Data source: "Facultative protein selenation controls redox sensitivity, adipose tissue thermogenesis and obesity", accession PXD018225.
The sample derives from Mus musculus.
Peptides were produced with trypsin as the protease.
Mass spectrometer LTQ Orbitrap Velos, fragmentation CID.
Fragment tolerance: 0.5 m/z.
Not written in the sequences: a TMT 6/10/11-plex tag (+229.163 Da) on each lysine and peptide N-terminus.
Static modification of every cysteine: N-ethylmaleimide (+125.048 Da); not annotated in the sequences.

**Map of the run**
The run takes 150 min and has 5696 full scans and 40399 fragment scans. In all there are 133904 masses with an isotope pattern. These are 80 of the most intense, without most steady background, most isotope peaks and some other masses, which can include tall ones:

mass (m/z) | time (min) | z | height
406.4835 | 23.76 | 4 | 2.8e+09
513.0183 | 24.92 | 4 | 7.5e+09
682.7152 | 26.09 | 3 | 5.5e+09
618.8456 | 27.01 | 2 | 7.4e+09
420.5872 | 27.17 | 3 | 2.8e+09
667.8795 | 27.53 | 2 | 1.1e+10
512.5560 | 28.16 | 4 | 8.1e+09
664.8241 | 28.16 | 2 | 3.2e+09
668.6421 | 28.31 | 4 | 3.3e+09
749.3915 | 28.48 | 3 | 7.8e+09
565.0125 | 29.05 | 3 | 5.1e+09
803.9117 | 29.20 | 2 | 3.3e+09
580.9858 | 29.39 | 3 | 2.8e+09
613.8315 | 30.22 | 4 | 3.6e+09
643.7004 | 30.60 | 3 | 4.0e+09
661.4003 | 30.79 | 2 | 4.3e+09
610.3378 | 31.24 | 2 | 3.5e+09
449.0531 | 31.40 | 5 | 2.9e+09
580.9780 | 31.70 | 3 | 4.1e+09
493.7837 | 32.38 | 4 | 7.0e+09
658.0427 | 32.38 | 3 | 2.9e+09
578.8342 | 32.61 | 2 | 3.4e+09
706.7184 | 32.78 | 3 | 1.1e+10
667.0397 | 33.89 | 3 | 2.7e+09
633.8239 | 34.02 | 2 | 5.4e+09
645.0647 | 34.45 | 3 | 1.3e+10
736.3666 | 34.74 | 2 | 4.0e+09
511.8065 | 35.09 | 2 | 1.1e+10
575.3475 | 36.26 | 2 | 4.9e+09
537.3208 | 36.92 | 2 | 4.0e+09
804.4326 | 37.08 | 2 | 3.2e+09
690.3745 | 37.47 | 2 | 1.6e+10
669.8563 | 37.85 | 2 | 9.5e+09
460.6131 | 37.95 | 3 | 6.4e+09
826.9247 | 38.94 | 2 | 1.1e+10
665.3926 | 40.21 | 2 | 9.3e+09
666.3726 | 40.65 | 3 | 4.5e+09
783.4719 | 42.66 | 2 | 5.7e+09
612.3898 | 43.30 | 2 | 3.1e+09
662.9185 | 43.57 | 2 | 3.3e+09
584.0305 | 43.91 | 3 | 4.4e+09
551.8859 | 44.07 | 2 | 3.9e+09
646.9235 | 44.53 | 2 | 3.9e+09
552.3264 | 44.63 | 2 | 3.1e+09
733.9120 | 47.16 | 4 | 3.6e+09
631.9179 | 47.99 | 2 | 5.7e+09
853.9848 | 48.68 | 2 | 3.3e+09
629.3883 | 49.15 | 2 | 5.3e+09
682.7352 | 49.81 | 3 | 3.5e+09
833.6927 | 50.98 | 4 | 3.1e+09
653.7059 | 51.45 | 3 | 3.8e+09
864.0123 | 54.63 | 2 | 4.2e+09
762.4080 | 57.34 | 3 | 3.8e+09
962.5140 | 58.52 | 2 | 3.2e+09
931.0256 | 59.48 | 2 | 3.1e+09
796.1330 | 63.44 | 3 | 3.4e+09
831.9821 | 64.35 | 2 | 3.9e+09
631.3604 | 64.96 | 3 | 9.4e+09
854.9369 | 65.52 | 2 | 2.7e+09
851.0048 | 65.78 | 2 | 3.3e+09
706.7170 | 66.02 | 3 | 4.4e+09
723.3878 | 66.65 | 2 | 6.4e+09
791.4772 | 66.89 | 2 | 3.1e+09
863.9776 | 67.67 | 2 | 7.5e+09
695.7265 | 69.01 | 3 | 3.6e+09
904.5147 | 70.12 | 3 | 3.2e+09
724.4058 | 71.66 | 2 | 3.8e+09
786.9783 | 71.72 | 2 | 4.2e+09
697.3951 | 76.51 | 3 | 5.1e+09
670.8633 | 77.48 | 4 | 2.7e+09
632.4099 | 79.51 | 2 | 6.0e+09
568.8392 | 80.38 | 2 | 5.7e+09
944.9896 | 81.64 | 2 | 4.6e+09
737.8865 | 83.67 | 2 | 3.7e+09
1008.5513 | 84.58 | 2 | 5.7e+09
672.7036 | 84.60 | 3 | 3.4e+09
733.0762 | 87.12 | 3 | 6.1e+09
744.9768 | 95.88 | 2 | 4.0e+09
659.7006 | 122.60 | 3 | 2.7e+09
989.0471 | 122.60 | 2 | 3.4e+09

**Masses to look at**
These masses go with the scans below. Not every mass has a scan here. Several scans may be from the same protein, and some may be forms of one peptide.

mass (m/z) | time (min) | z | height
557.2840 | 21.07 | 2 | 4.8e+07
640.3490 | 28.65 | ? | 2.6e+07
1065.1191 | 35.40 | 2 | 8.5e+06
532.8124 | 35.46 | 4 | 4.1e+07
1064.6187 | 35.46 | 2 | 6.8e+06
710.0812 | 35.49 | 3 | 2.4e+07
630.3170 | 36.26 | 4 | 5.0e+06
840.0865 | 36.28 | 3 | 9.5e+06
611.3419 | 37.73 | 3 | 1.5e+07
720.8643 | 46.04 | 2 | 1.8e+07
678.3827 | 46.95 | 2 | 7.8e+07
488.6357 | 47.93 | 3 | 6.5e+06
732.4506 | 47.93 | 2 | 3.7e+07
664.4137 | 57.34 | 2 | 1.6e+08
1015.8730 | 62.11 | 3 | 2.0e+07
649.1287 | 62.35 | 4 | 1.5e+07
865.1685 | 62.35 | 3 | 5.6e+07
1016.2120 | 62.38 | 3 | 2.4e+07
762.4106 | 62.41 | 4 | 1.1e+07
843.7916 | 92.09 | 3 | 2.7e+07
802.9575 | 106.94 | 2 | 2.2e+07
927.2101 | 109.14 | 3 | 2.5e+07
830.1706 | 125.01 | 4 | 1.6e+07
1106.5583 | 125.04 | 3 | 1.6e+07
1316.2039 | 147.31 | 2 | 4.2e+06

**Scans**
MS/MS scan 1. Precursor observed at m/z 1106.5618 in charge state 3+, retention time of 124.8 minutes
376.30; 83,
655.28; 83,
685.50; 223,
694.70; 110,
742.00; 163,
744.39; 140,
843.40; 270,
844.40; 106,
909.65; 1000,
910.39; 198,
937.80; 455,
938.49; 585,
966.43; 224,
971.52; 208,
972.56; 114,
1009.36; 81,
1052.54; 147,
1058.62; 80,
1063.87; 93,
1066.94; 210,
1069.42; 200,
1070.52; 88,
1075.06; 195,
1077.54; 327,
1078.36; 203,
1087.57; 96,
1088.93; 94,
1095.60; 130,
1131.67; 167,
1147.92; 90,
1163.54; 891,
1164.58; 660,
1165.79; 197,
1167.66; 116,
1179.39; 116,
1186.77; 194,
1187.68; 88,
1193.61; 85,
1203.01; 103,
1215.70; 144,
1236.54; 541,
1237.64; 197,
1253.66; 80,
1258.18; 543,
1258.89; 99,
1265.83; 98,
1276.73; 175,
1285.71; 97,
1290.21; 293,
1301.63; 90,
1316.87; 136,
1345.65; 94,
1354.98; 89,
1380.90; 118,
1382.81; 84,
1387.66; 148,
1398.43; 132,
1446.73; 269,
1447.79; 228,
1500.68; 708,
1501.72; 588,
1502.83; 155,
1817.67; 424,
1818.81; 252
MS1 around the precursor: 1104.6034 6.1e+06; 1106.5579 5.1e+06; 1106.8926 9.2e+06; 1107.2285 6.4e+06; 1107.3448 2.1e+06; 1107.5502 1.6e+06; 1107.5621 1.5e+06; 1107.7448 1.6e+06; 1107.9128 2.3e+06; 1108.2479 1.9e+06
Assigned peaks: 376.30 = y_1; 1163.54 = y_7; 1276.73 = y_8; 1817.67 = y_12; 909.65 = y_12++; 966.43 = y_13++; 1009.36 = y_14++; 1066.94 = y_15++; 744.39 = b_5; 843.40 = b_6; 971.52 = b_7; 1058.62 = b_8; 1387.66 = b_12; 1500.68 = b_13; 1354.98 = b_22++; 1398.43 = b_23++; 685.50 = b_12-H2O++; 742.00 = b_13-H2O++; 1345.65 = b_22-H2O++; 1087.57 = a_9; 844.40 = b_6 iso1; 972.56 = b_7 iso1; 1164.58 = y_7 iso1; 1501.72 = b_13 iso1; 1818.81 = y_12 iso1
Call: SEIANVQSGANSLPCSELPCDLSFK
How sure: very strong

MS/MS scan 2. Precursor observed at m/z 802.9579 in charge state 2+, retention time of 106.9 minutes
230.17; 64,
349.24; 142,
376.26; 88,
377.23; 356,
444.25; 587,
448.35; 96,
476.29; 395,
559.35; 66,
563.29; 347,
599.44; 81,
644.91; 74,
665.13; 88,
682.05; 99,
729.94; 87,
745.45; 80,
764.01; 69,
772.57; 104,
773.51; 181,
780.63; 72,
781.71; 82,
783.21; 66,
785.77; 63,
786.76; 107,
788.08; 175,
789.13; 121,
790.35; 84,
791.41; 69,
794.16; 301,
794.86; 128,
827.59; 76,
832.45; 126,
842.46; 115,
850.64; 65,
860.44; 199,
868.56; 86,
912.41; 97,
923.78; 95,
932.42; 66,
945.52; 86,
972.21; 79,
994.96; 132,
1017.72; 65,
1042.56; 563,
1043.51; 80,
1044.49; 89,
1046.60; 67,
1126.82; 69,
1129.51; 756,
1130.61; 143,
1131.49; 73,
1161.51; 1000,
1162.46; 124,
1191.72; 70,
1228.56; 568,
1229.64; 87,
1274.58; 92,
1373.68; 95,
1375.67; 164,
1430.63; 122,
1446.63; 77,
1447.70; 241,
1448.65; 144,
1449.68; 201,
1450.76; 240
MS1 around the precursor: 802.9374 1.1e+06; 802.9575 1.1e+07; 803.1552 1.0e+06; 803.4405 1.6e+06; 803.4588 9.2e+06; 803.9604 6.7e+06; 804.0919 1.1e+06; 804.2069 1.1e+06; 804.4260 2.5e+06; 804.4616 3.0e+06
Assigned peaks: 444.25 = y_4; 559.35 = y_5; 832.45 = y_7; 945.52 = y_8; 1042.56 = y_9; 1129.51 = y_10; 1228.56 = y_11; 377.23 = b_1; 476.29 = b_2; 563.29 = b_3; 773.51 = b_5; 860.44 = b_6; 1046.60 = b_7; 1161.51 = b_8; 1274.58 = b_9; 1373.68 = b_10; 1430.63 = b_11; 842.46 = b_6-H2O; 349.24 = a_1; 448.35 = a_2; 794.16 = parent-H2O++; 794.86 = parent-NH3++; 1043.51 = y_9 iso1; 1130.61 = y_10 iso1; 1162.46 = b_8 iso1; 1229.64 = y_11 iso1
Call: FVSPLSWDLVGR
How sure: very strong

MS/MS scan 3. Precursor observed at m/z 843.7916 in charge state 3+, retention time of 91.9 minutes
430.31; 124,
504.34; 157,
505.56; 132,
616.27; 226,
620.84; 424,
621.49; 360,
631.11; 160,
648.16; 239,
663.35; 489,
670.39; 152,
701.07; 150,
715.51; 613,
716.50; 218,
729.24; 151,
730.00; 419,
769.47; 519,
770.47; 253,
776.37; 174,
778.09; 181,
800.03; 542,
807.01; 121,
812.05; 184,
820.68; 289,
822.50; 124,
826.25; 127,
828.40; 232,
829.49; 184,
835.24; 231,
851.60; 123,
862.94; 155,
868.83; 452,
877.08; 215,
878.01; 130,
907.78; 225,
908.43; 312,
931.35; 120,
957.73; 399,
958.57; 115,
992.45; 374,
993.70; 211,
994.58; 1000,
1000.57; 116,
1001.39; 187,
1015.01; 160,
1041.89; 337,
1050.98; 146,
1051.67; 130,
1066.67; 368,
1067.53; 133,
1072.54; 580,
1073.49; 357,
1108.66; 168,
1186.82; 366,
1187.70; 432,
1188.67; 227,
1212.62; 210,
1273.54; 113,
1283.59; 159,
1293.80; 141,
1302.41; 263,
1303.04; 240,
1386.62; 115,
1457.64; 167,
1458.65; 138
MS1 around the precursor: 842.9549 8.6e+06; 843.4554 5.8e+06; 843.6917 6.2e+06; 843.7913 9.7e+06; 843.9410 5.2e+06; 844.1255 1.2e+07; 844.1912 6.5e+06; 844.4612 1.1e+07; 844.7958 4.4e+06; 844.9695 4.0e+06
Assigned peaks: 430.31 = y_4; 616.27 = y_6; 715.51 = y_7; 828.40 = y_8; 1072.54 = y_10; 1457.64 = b_10; 729.24 = b_10++; 778.09 = b_11++; 851.60 = b_12++; 908.43 = b_13++; 957.73 = b_14++; 1001.39 = b_15++; 1050.98 = b_16++; 716.50 = y_7 iso1; 1073.49 = y_10 iso1; 1458.65 = b_10 iso1
Call: GLCRPENIGYPFLVSVPASR
How sure: strong

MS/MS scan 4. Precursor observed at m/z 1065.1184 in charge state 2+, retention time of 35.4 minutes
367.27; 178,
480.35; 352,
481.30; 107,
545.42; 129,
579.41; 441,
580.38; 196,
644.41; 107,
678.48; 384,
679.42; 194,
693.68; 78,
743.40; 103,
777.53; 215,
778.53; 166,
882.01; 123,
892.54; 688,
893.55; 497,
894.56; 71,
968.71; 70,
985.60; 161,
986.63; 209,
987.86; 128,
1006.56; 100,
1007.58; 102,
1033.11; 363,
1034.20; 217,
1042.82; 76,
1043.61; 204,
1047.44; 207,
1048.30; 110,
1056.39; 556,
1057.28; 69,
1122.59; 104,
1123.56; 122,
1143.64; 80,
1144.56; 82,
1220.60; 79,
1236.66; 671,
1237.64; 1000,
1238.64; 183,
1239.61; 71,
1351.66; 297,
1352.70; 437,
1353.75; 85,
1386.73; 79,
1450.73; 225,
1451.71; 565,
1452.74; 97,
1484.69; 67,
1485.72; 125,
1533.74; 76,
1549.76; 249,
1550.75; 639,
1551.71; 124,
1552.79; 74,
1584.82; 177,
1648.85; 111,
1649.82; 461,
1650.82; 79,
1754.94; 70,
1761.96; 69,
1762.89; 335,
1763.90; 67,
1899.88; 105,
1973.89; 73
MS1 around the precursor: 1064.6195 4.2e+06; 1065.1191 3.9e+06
Assigned peaks: 545.42 = y_5; 644.41 = y_6; 743.40 = y_7; 986.63 = y_9; 1123.56 = y_10; 1237.64 = y_11; 1352.70 = y_12; 1451.71 = y_13; 1550.75 = y_14; 1649.82 = y_15; 1762.89 = y_16; 882.01 = y_16++; 367.27 = b_1; 480.35 = b_2; 579.41 = b_3; 678.48 = b_4; 777.53 = b_5; 892.54 = b_6; 1006.56 = b_7; 1143.64 = b_8; 1386.73 = b_10; 1485.72 = b_11; 1584.82 = b_12; 1754.94 = b_14; 968.71 = y_9-H2O; 1220.60 = y_11-NH3; 1533.74 = y_14-NH3; 1056.39 = parent-H2O++; 481.30 = b_2 iso1; 580.38 = b_3 iso1; 679.42 = b_4 iso1; 893.55 = b_6 iso1; 1238.64 = y_11 iso1; 1353.75 = y_12 iso1; 1452.74 = y_13 iso1; 1551.71 = y_14 iso1; 1650.82 = y_15 iso1; 1763.90 = y_16 iso1
Call: HLVVVDNHNQ[+0.9840]VVGLVTR
How sure: moderate
Other candidates: HLVVVDNHN[+0.9840]QVVGLVTR (very weak); HLVVVDN[+0.9840]HNQVVGLVTR (very weak)

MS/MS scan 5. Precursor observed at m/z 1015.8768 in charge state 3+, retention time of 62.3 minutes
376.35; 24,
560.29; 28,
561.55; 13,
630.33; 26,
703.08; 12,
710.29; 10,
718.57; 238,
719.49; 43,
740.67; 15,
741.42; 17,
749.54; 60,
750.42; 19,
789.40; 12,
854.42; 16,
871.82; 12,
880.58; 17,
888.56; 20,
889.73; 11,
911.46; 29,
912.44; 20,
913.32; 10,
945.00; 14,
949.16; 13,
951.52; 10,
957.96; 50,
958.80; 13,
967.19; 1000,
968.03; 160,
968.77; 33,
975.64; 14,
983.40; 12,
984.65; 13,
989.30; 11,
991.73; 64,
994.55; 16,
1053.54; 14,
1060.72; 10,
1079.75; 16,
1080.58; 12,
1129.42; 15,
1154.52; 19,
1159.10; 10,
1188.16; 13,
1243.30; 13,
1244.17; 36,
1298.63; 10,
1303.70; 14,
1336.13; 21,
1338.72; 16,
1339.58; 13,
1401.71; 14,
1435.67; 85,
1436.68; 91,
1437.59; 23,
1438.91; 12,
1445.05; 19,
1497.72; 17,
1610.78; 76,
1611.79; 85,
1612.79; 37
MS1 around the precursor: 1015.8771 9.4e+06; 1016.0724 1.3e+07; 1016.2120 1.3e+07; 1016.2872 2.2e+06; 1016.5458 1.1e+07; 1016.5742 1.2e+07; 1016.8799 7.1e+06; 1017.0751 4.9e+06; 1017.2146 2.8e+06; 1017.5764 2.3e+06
Assigned peaks: 376.35 = y_1; 560.29 = y_3; 1435.67 = y_11; 718.57 = y_11++; 911.46 = b_7; 749.54 = b_13++; 1610.78 = b_14; 1336.13 = b_24++; 912.44 = b_7 iso1; 1436.68 = y_11 iso1; 1611.79 = b_14 iso1
Call: YGGFSLGVSNSQALPPSHEVNDAIK
How sure: very strong

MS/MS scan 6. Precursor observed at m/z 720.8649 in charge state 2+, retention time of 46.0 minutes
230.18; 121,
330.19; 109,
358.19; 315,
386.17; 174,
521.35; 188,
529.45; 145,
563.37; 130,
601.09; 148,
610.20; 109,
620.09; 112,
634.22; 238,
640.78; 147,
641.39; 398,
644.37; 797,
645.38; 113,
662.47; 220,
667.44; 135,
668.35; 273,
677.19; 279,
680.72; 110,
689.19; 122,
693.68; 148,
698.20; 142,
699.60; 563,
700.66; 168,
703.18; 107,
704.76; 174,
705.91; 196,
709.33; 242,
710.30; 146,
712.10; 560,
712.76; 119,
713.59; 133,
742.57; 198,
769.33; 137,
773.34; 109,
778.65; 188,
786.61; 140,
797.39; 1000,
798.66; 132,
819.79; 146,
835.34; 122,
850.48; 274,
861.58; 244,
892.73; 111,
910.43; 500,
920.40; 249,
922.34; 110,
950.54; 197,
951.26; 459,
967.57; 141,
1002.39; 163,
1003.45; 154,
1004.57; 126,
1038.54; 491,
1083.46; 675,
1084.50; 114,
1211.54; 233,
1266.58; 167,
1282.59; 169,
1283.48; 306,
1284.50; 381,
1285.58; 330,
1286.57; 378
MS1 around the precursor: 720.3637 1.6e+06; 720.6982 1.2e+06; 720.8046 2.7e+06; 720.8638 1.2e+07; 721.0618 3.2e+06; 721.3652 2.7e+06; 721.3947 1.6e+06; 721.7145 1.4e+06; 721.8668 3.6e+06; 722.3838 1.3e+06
Assigned peaks: 644.37 = y_4; 773.34 = y_5; 920.40 = y_6; 1083.46 = y_7; 358.19 = b_1; 521.35 = b_2; 668.35 = b_3; 797.39 = b_4; 910.43 = b_5; 1038.54 = b_6; 1266.58 = b_7; 386.17 = y_2-NH3; 330.19 = a_1; 712.10 = parent-H2O++; 645.38 = y_4 iso1; 1084.50 = y_7 iso1
Call: QYFELQCR
How sure: very strong

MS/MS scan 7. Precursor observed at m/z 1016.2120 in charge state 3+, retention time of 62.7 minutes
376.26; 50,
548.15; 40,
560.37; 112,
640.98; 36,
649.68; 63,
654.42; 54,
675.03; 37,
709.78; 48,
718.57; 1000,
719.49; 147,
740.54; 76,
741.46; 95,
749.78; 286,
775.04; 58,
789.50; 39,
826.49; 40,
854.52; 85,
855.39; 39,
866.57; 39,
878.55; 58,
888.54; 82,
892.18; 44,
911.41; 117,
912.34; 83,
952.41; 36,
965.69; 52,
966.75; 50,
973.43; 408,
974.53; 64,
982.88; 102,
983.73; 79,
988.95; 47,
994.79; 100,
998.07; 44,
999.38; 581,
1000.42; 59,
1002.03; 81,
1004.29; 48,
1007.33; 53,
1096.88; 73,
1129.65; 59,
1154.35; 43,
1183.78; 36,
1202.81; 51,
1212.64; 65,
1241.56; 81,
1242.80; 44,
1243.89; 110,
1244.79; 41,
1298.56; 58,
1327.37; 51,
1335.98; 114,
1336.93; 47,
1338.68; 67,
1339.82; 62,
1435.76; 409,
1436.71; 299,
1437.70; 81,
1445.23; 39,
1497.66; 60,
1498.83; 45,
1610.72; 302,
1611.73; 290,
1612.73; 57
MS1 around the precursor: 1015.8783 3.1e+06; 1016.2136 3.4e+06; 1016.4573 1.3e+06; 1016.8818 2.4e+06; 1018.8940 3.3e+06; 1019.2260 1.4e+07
Assigned peaks: 376.26 = y_1; 560.37 = y_3; 789.50 = y_5; 888.54 = y_6; 1241.56 = y_9; 1338.68 = y_10; 1435.76 = y_11; 718.57 = y_11++; 775.04 = y_12++; 1096.88 = y_19++; 654.42 = b_4; 741.46 = b_5; 911.41 = b_7; 1497.66 = b_13; 749.78 = b_13++; 1610.72 = b_14; 1243.89 = b_22++; 1335.98 = b_24++; 740.54 = b_13-H2O++; 826.49 = a_6; 854.52 = b_6 or b_15++; 912.34 = b_7 iso1; 1339.82 = y_10 iso1; 1436.71 = y_11 iso1; 1498.83 = b_13 iso1; 1611.73 = b_14 iso1
Call: YGGFSLGVSNSQALPPSHEVNDAIK isolated at M+1
How sure: strong

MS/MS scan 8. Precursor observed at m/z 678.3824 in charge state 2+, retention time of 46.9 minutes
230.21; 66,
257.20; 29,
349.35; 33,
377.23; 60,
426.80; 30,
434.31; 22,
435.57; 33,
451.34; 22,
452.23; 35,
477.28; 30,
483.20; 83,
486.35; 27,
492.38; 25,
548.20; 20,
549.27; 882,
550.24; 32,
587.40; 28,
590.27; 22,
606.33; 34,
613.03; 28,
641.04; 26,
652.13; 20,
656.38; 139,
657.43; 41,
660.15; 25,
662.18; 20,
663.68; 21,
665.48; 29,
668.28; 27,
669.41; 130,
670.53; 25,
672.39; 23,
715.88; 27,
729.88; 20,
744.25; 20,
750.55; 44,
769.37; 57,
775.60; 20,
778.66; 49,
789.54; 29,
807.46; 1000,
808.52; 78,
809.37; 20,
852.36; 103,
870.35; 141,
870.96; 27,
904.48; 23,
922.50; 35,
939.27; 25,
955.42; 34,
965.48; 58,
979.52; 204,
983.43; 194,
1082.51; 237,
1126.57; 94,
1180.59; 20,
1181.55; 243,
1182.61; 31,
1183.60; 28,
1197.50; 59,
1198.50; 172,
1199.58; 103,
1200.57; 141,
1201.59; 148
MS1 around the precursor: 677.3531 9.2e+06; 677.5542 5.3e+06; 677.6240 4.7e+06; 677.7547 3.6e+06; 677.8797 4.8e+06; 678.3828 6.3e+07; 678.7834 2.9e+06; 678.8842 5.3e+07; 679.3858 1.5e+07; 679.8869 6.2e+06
Assigned peaks: 486.35 = y_4; 587.40 = y_5; 750.55 = y_6; 807.46 = y_7; 922.50 = y_8; 979.52 = y_9; 377.23 = b_1; 434.31 = b_2; 549.27 = b_3; 606.33 = b_4; 769.37 = b_5; 870.35 = b_6; 983.43 = b_7; 1082.51 = b_8; 1181.55 = b_9; 257.20 = y_2-NH3; 789.54 = y_7-H2O; 904.48 = y_8-H2O; 852.36 = b_6-H2O; 965.48 = b_7-H2O; 349.35 = a_1; 669.41 = parent-H2O++; 550.24 = b_3 iso1; 808.52 = y_7 iso1; 1182.61 = b_9 iso1
Call: FGDGYTIVVR
How sure: very strong

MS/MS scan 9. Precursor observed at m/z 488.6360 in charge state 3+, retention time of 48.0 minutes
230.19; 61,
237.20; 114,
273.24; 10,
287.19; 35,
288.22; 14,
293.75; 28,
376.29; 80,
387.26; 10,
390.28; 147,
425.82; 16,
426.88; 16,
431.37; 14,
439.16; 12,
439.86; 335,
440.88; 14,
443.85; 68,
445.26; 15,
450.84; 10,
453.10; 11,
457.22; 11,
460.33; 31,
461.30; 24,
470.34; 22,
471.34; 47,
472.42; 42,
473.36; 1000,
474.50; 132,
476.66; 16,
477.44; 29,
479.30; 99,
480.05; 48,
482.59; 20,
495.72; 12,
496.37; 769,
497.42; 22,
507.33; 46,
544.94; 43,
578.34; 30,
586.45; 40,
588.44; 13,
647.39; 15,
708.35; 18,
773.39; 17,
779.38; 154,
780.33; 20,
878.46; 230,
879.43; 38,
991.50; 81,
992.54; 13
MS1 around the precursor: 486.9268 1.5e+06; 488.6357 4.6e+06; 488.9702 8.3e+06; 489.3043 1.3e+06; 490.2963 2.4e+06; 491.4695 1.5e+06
Assigned peaks: 376.29 = y_1; 473.36 = y_2; 237.20 = y_2++; 586.45 = y_3; 293.75 = y_3++; 460.33 = y_6++; 708.35 = b_4; 779.38 = b_5; 390.28 = b_5++; 878.46 = b_6; 439.86 = b_6++; 991.50 = b_7; 496.37 = b_7++; 544.94 = b_8++; 474.50 = y_2 iso1; 780.33 = b_5 iso1; 879.43 = b_6 iso1; 992.54 = b_7 iso1
Call: DTVYAVIPK
How sure: very strong

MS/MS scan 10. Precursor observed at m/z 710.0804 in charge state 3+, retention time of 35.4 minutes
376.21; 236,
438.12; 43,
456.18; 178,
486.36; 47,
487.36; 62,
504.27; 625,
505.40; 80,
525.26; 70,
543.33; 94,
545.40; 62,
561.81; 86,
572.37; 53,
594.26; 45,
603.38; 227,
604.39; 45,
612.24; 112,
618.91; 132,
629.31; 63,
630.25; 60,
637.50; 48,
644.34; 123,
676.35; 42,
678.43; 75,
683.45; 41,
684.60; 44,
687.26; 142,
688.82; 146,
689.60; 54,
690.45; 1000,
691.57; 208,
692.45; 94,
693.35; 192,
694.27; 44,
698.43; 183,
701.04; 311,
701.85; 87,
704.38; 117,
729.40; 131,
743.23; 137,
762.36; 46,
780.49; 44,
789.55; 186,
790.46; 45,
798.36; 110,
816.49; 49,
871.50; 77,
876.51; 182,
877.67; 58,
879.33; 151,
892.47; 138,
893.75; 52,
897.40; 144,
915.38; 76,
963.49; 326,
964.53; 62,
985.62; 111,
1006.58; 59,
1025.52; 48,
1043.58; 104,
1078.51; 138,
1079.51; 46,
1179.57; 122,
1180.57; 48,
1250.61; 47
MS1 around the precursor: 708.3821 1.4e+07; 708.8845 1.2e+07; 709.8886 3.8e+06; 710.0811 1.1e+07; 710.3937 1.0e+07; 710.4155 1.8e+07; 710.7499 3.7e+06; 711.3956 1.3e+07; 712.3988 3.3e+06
Assigned peaks: 545.40 = y_5; 644.34 = y_6; 871.50 = y_8; 985.62 = y_9; 561.81 = y_10++; 618.91 = y_11++; 676.35 = y_12++; 678.43 = b_4; 892.47 = b_6; 1006.58 = b_7; 504.27 = b_7++; 572.37 = b_8++; 629.31 = b_9++; 693.35 = b_10++; 743.23 = y_7 or b_11++; 704.38 = parent-H2O+++
Call: HLVVVDNHNQVVGLVTR
How sure: very strong

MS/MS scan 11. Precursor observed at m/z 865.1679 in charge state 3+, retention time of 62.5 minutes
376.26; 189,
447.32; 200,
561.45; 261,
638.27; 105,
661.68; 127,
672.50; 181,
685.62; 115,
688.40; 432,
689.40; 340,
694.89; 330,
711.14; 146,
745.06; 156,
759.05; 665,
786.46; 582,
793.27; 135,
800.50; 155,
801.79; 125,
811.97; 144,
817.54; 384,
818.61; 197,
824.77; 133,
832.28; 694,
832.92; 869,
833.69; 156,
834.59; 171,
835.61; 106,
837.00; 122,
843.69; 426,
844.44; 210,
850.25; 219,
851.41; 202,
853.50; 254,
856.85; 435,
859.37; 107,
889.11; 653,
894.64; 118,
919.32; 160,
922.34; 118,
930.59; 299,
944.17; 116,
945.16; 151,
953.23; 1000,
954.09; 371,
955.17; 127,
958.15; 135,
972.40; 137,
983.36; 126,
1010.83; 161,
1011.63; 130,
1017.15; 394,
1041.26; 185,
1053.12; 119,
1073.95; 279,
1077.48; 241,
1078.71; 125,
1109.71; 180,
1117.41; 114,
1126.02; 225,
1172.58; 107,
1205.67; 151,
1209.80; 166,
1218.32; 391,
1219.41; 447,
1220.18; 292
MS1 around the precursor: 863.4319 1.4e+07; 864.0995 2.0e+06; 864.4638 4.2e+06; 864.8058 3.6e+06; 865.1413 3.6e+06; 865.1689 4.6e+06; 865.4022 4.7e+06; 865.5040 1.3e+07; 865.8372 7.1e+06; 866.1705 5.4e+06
Assigned peaks: 376.26 = y_1; 447.32 = y_2; 561.45 = y_3; 689.40 = y_4; 817.54 = y_5; 930.59 = y_6; 1205.67 = y_8; 688.40 = b_4; 694.89 = b_8++; 759.05 = b_9++; 832.92 = b_10++; 889.11 = b_11++; 953.23 = b_12++; 1017.15 = b_13++; 1109.71 = b_15++; 800.50 = y_5-NH3; 944.17 = b_12-H2O++; 859.37 = parent-H2O+++; 818.61 = y_5 iso1
Call: LTEDKETLQFLQQNAK
How sure: very strong

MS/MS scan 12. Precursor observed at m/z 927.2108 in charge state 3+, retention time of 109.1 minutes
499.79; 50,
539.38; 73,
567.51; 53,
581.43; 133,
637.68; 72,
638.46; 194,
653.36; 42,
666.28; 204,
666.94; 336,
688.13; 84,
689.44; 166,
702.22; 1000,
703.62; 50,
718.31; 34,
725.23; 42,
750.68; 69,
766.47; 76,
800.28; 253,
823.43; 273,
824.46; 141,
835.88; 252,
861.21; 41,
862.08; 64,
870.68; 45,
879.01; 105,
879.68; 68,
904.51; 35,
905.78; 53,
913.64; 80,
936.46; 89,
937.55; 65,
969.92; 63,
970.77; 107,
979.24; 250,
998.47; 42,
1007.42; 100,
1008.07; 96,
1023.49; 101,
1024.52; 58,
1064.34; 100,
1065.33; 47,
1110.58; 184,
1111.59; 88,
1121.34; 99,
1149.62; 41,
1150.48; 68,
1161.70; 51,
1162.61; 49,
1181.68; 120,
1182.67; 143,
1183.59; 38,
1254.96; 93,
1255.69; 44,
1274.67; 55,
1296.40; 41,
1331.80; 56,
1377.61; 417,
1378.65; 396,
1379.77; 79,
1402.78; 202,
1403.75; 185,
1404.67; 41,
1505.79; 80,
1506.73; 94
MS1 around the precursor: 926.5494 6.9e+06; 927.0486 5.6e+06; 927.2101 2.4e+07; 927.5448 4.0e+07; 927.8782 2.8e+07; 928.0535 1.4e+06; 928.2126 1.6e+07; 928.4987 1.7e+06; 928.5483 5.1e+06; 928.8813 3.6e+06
Assigned peaks: 539.38 = y_5; 653.36 = y_6; 766.47 = y_7; 823.43 = y_8; 936.46 = y_9; 1023.49 = y_10; 1110.58 = y_11; 1181.68 = y_12; 1377.61 = y_14; 689.44 = y_14++; 1505.79 = y_16; 499.79 = b_7++; 1161.70 = b_8; 581.43 = b_8++; 1274.67 = b_9; 1331.80 = b_10; 666.28 = b_10++; 1402.78 = b_11; 702.22 = b_11++; 800.28 = b_13++; 835.88 = b_14++; 879.01 = b_15++; 979.24 = b_17++; 1007.42 = b_18++; 1064.34 = b_19++; 1121.34 = b_20++; 1149.62 = b_21++; 1254.96 = b_23++; 824.46 = y_8 iso1; 937.55 = y_9 iso1; 1024.52 = y_10 iso1; 1111.59 = y_11 iso1; 1378.65 = y_14 iso1; 1403.75 = b_11 iso1; 1506.73 = y_16 iso1
Call: RSEILLGYLGAPVASSIGLNGPLPR
How sure: very strong

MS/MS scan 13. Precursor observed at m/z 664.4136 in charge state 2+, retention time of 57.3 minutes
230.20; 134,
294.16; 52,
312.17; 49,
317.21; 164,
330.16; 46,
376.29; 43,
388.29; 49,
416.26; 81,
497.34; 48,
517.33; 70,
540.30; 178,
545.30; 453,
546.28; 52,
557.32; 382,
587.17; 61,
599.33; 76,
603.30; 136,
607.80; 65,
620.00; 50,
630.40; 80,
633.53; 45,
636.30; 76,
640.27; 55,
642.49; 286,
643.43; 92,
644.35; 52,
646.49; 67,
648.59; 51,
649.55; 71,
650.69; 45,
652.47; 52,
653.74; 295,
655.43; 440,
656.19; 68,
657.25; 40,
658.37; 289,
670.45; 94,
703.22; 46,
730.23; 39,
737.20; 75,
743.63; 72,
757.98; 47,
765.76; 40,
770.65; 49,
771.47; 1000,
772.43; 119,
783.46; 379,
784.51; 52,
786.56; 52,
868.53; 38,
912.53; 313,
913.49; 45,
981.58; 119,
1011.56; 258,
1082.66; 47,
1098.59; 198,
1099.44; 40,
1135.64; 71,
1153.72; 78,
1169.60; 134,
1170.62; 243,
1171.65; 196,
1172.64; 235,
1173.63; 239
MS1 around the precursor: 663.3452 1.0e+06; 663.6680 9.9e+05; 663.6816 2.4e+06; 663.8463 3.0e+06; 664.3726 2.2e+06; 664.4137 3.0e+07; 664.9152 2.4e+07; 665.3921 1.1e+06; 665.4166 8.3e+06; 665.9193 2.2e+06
Assigned peaks: 557.32 = y_5; 670.45 = y_6; 783.46 = y_7; 912.53 = y_8; 1011.56 = y_9; 317.21 = b_1; 416.26 = b_2; 545.30 = b_3; 658.37 = b_4; 771.47 = b_5; 868.53 = b_6; 981.58 = b_7; 1082.66 = b_8; 1153.72 = b_9; 330.16 = y_3-NH3; 540.30 = y_5-NH3; 652.47 = y_6-H2O; 1135.64 = b_9-H2O; 388.29 = a_2; 517.33 = a_3; 630.40 = a_4; 655.43 = parent-H2O++; 546.28 = b_3 iso1; 772.43 = b_5 iso1; 784.51 = y_7 iso1; 913.49 = y_8 iso1
Call: SVELIPLTAR
How sure: very strong

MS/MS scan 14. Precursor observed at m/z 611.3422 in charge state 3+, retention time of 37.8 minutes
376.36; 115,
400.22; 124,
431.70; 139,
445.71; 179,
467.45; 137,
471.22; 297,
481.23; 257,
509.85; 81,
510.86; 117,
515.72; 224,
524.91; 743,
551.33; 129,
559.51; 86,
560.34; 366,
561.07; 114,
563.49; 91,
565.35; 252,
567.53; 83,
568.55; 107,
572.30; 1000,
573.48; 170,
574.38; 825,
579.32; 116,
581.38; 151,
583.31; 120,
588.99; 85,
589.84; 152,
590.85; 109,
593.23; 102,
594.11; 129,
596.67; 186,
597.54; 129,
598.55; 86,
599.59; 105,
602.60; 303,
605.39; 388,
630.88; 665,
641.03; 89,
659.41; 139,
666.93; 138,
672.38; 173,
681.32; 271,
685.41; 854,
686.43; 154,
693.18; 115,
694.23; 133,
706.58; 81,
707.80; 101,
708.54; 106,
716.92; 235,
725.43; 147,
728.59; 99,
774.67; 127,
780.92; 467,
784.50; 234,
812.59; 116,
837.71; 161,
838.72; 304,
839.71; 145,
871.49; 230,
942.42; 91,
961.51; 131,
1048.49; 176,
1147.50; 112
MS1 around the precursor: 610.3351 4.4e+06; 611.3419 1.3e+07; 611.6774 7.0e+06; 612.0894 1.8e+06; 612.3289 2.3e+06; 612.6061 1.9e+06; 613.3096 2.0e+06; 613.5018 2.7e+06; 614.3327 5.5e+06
Assigned peaks: 400.22 = y_3; 471.22 = y_4; 572.30 = y_5; 685.41 = y_6; 784.50 = y_7; 871.49 = y_8; 445.71 = b_4++; 961.51 = b_5; 481.23 = b_5++; 1048.49 = b_6; 524.91 = b_6++; 574.38 = b_7++; 630.88 = b_8++; 681.32 = b_9++; 716.92 = b_10++; 780.92 = b_11++; 605.39 = parent-H2O+++; 573.48 = y_5 iso1; 686.43 = y_6 iso1
Call: RCLYASVLTAQPR
How sure: very strong

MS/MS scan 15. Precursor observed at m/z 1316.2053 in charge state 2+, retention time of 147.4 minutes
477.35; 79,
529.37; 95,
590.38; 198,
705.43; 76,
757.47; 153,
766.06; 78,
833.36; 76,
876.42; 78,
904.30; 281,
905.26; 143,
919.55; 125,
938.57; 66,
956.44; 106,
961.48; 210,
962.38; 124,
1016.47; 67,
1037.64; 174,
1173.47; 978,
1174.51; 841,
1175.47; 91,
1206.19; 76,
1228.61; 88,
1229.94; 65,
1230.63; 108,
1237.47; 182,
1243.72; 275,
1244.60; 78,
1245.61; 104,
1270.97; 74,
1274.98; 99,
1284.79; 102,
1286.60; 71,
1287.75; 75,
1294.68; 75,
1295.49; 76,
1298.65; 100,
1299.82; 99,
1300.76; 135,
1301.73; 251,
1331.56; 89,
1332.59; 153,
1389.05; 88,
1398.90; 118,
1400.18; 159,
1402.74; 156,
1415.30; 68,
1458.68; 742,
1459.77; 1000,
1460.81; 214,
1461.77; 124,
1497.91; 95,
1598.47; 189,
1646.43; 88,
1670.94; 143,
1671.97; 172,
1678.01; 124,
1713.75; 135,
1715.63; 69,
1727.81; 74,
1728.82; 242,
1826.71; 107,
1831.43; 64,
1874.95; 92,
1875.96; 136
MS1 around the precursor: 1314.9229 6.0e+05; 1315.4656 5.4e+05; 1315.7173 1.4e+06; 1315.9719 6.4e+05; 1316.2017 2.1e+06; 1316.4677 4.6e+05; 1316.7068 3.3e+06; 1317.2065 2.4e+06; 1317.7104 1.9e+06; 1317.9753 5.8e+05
Assigned peaks: 477.35 = y_2; 590.38 = y_3; 705.43 = y_4; 919.55 = y_6; 1243.72 = y_9; 1300.76 = y_10; 1458.68 = y_12; 1670.94 = y_14; 1727.81 = y_15; 1874.95 = y_16; 529.37 = b_2; 757.47 = b_3; 904.30 = b_4; 961.48 = b_5; 1173.47 = b_7; 1230.63 = b_8; 1331.56 = b_9; 876.42 = a_4; 905.26 = b_4 iso1; 962.38 = b_5 iso1; 1174.51 = b_7 iso1; 1244.60 = y_9 iso1; 1671.97 = y_14 iso1
Call: IWCFGPDGTGPNILTDITK
How sure: very strong

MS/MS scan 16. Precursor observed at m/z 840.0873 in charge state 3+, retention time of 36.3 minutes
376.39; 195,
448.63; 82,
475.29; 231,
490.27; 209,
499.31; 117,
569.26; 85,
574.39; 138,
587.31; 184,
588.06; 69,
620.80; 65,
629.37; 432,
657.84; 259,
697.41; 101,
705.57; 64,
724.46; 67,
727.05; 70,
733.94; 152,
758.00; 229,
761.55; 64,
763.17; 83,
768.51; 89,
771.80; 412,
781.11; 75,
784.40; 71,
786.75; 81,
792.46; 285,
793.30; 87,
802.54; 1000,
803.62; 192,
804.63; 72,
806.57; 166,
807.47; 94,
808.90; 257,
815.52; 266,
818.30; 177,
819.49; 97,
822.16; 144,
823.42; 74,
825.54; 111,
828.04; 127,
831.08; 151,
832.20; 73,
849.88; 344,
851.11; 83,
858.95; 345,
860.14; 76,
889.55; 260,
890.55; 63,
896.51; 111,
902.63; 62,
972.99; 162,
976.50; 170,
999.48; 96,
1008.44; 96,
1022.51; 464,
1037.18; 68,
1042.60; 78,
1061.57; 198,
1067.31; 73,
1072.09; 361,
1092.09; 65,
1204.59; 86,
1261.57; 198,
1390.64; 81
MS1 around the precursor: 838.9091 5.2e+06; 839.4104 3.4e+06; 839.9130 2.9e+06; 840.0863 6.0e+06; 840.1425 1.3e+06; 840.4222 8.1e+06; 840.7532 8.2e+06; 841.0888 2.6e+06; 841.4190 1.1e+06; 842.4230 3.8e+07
Assigned peaks: 376.39 = y_1; 475.29 = y_2; 574.39 = y_3; 705.57 = y_4; 802.54 = y_5; 889.55 = y_6; 976.50 = y_7; 1204.59 = y_8; 1261.57 = y_9; 1390.64 = y_10; 761.55 = y_11++; 569.26 = b_3; 697.41 = b_4; 768.51 = b_5; 896.51 = b_6; 448.63 = b_6++; 499.31 = b_7++; 629.37 = b_9++; 657.84 = b_10++; 771.80 = b_11++; 815.52 = b_12++; 858.95 = b_13++; 972.99 = b_15++; 1022.51 = b_16++; 1072.09 = b_17++; 784.40 = y_5-H2O; 902.63 = y_14-H2O++; 806.57 = b_12-H2O++; 849.88 = b_13-H2O++; 803.62 = y_5 iso1; 890.55 = y_6 iso1
Call: AMHQAQTMEGCSSPMVVK
How sure: very strong

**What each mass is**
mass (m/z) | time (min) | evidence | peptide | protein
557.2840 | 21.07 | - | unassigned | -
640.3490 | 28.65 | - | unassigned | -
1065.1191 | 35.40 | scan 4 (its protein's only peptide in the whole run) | HLVVVDNHNQ[+0.9840]VVGLVTR (uncertain) | Clcn7 (rests on one peptide)
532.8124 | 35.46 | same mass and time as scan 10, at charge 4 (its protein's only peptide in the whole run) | HLVVVDNHNQVVGLVTR | Clcn7 (rests on one peptide)
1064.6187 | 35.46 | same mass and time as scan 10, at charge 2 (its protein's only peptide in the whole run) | HLVVVDNHNQVVGLVTR | Clcn7 (rests on one peptide)
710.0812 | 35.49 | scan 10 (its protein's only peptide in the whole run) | HLVVVDNHNQVVGLVTR | Clcn7 (rests on one peptide)
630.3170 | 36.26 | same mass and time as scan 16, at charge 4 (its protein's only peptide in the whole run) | AMHQAQTMEGCSSPMVVK | Celf1 (rests on one peptide)
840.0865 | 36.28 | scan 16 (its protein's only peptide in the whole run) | AMHQAQTMEGCSSPMVVK | Celf1 (rests on one peptide)
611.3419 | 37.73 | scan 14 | RCLYASVLTAQPR | Eef2
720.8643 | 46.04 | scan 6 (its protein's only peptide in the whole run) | QYFELQCR | Taok2 (rests on one peptide)
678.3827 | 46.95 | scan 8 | FGDGYTIVVR | Abca1
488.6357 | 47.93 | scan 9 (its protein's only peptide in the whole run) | DTVYAVIPK | Atpaf1 (rests on one peptide)
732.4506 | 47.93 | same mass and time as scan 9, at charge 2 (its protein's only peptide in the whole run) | DTVYAVIPK | Atpaf1 (rests on one peptide)
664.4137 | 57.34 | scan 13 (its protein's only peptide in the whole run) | SVELIPLTAR | Ralgapa2 (rests on one peptide)
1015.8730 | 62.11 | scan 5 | YGGFSLGVSNSQALPPSHEVNDAIK | Abca1
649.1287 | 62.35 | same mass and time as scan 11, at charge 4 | LTEDKETLQFLQQNAK | Tubgcp2
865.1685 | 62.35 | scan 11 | LTEDKETLQFLQQNAK | Tubgcp2
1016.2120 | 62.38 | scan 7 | YGGFSLGVSNSQALPPSHEVNDAIK isolated at M+1 | Abca1
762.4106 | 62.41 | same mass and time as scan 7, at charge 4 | YGGFSLGVSNSQALPPSHEVNDAIK isolated at M+1 | Abca1
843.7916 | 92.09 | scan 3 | GLCRPENIGYPFLVSVPASR | Usp19
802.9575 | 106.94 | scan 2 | FVSPLSWDLVGR | Abca1
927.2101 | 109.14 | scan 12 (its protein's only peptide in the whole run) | RSEILLGYLGAPVASSIGLNGPLPR | Miga2 (rests on one peptide)
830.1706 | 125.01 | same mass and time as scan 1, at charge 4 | SEIANVQSGANSLPCSELPCDLSFK | Rtn4
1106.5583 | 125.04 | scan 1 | SEIANVQSGANSLPCSELPCDLSFK | Rtn4
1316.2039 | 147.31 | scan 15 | IWCFGPDGTGPNILTDITK | Eef2

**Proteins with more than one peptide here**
- Scans 2, 5, 7 and 8: 3 peptides of Phospholipid-transporting ATPase ABCA1 (Abca1, P41233). These scans cover residues 1532-1556, 1840-1851 and 2135-2144 of its 2261 residues.
- Scans 14 and 15: 2 peptides of Elongation factor 2 (Eef2, P58252). These scans cover residues 649-667 and 727-739 of its 858 residues.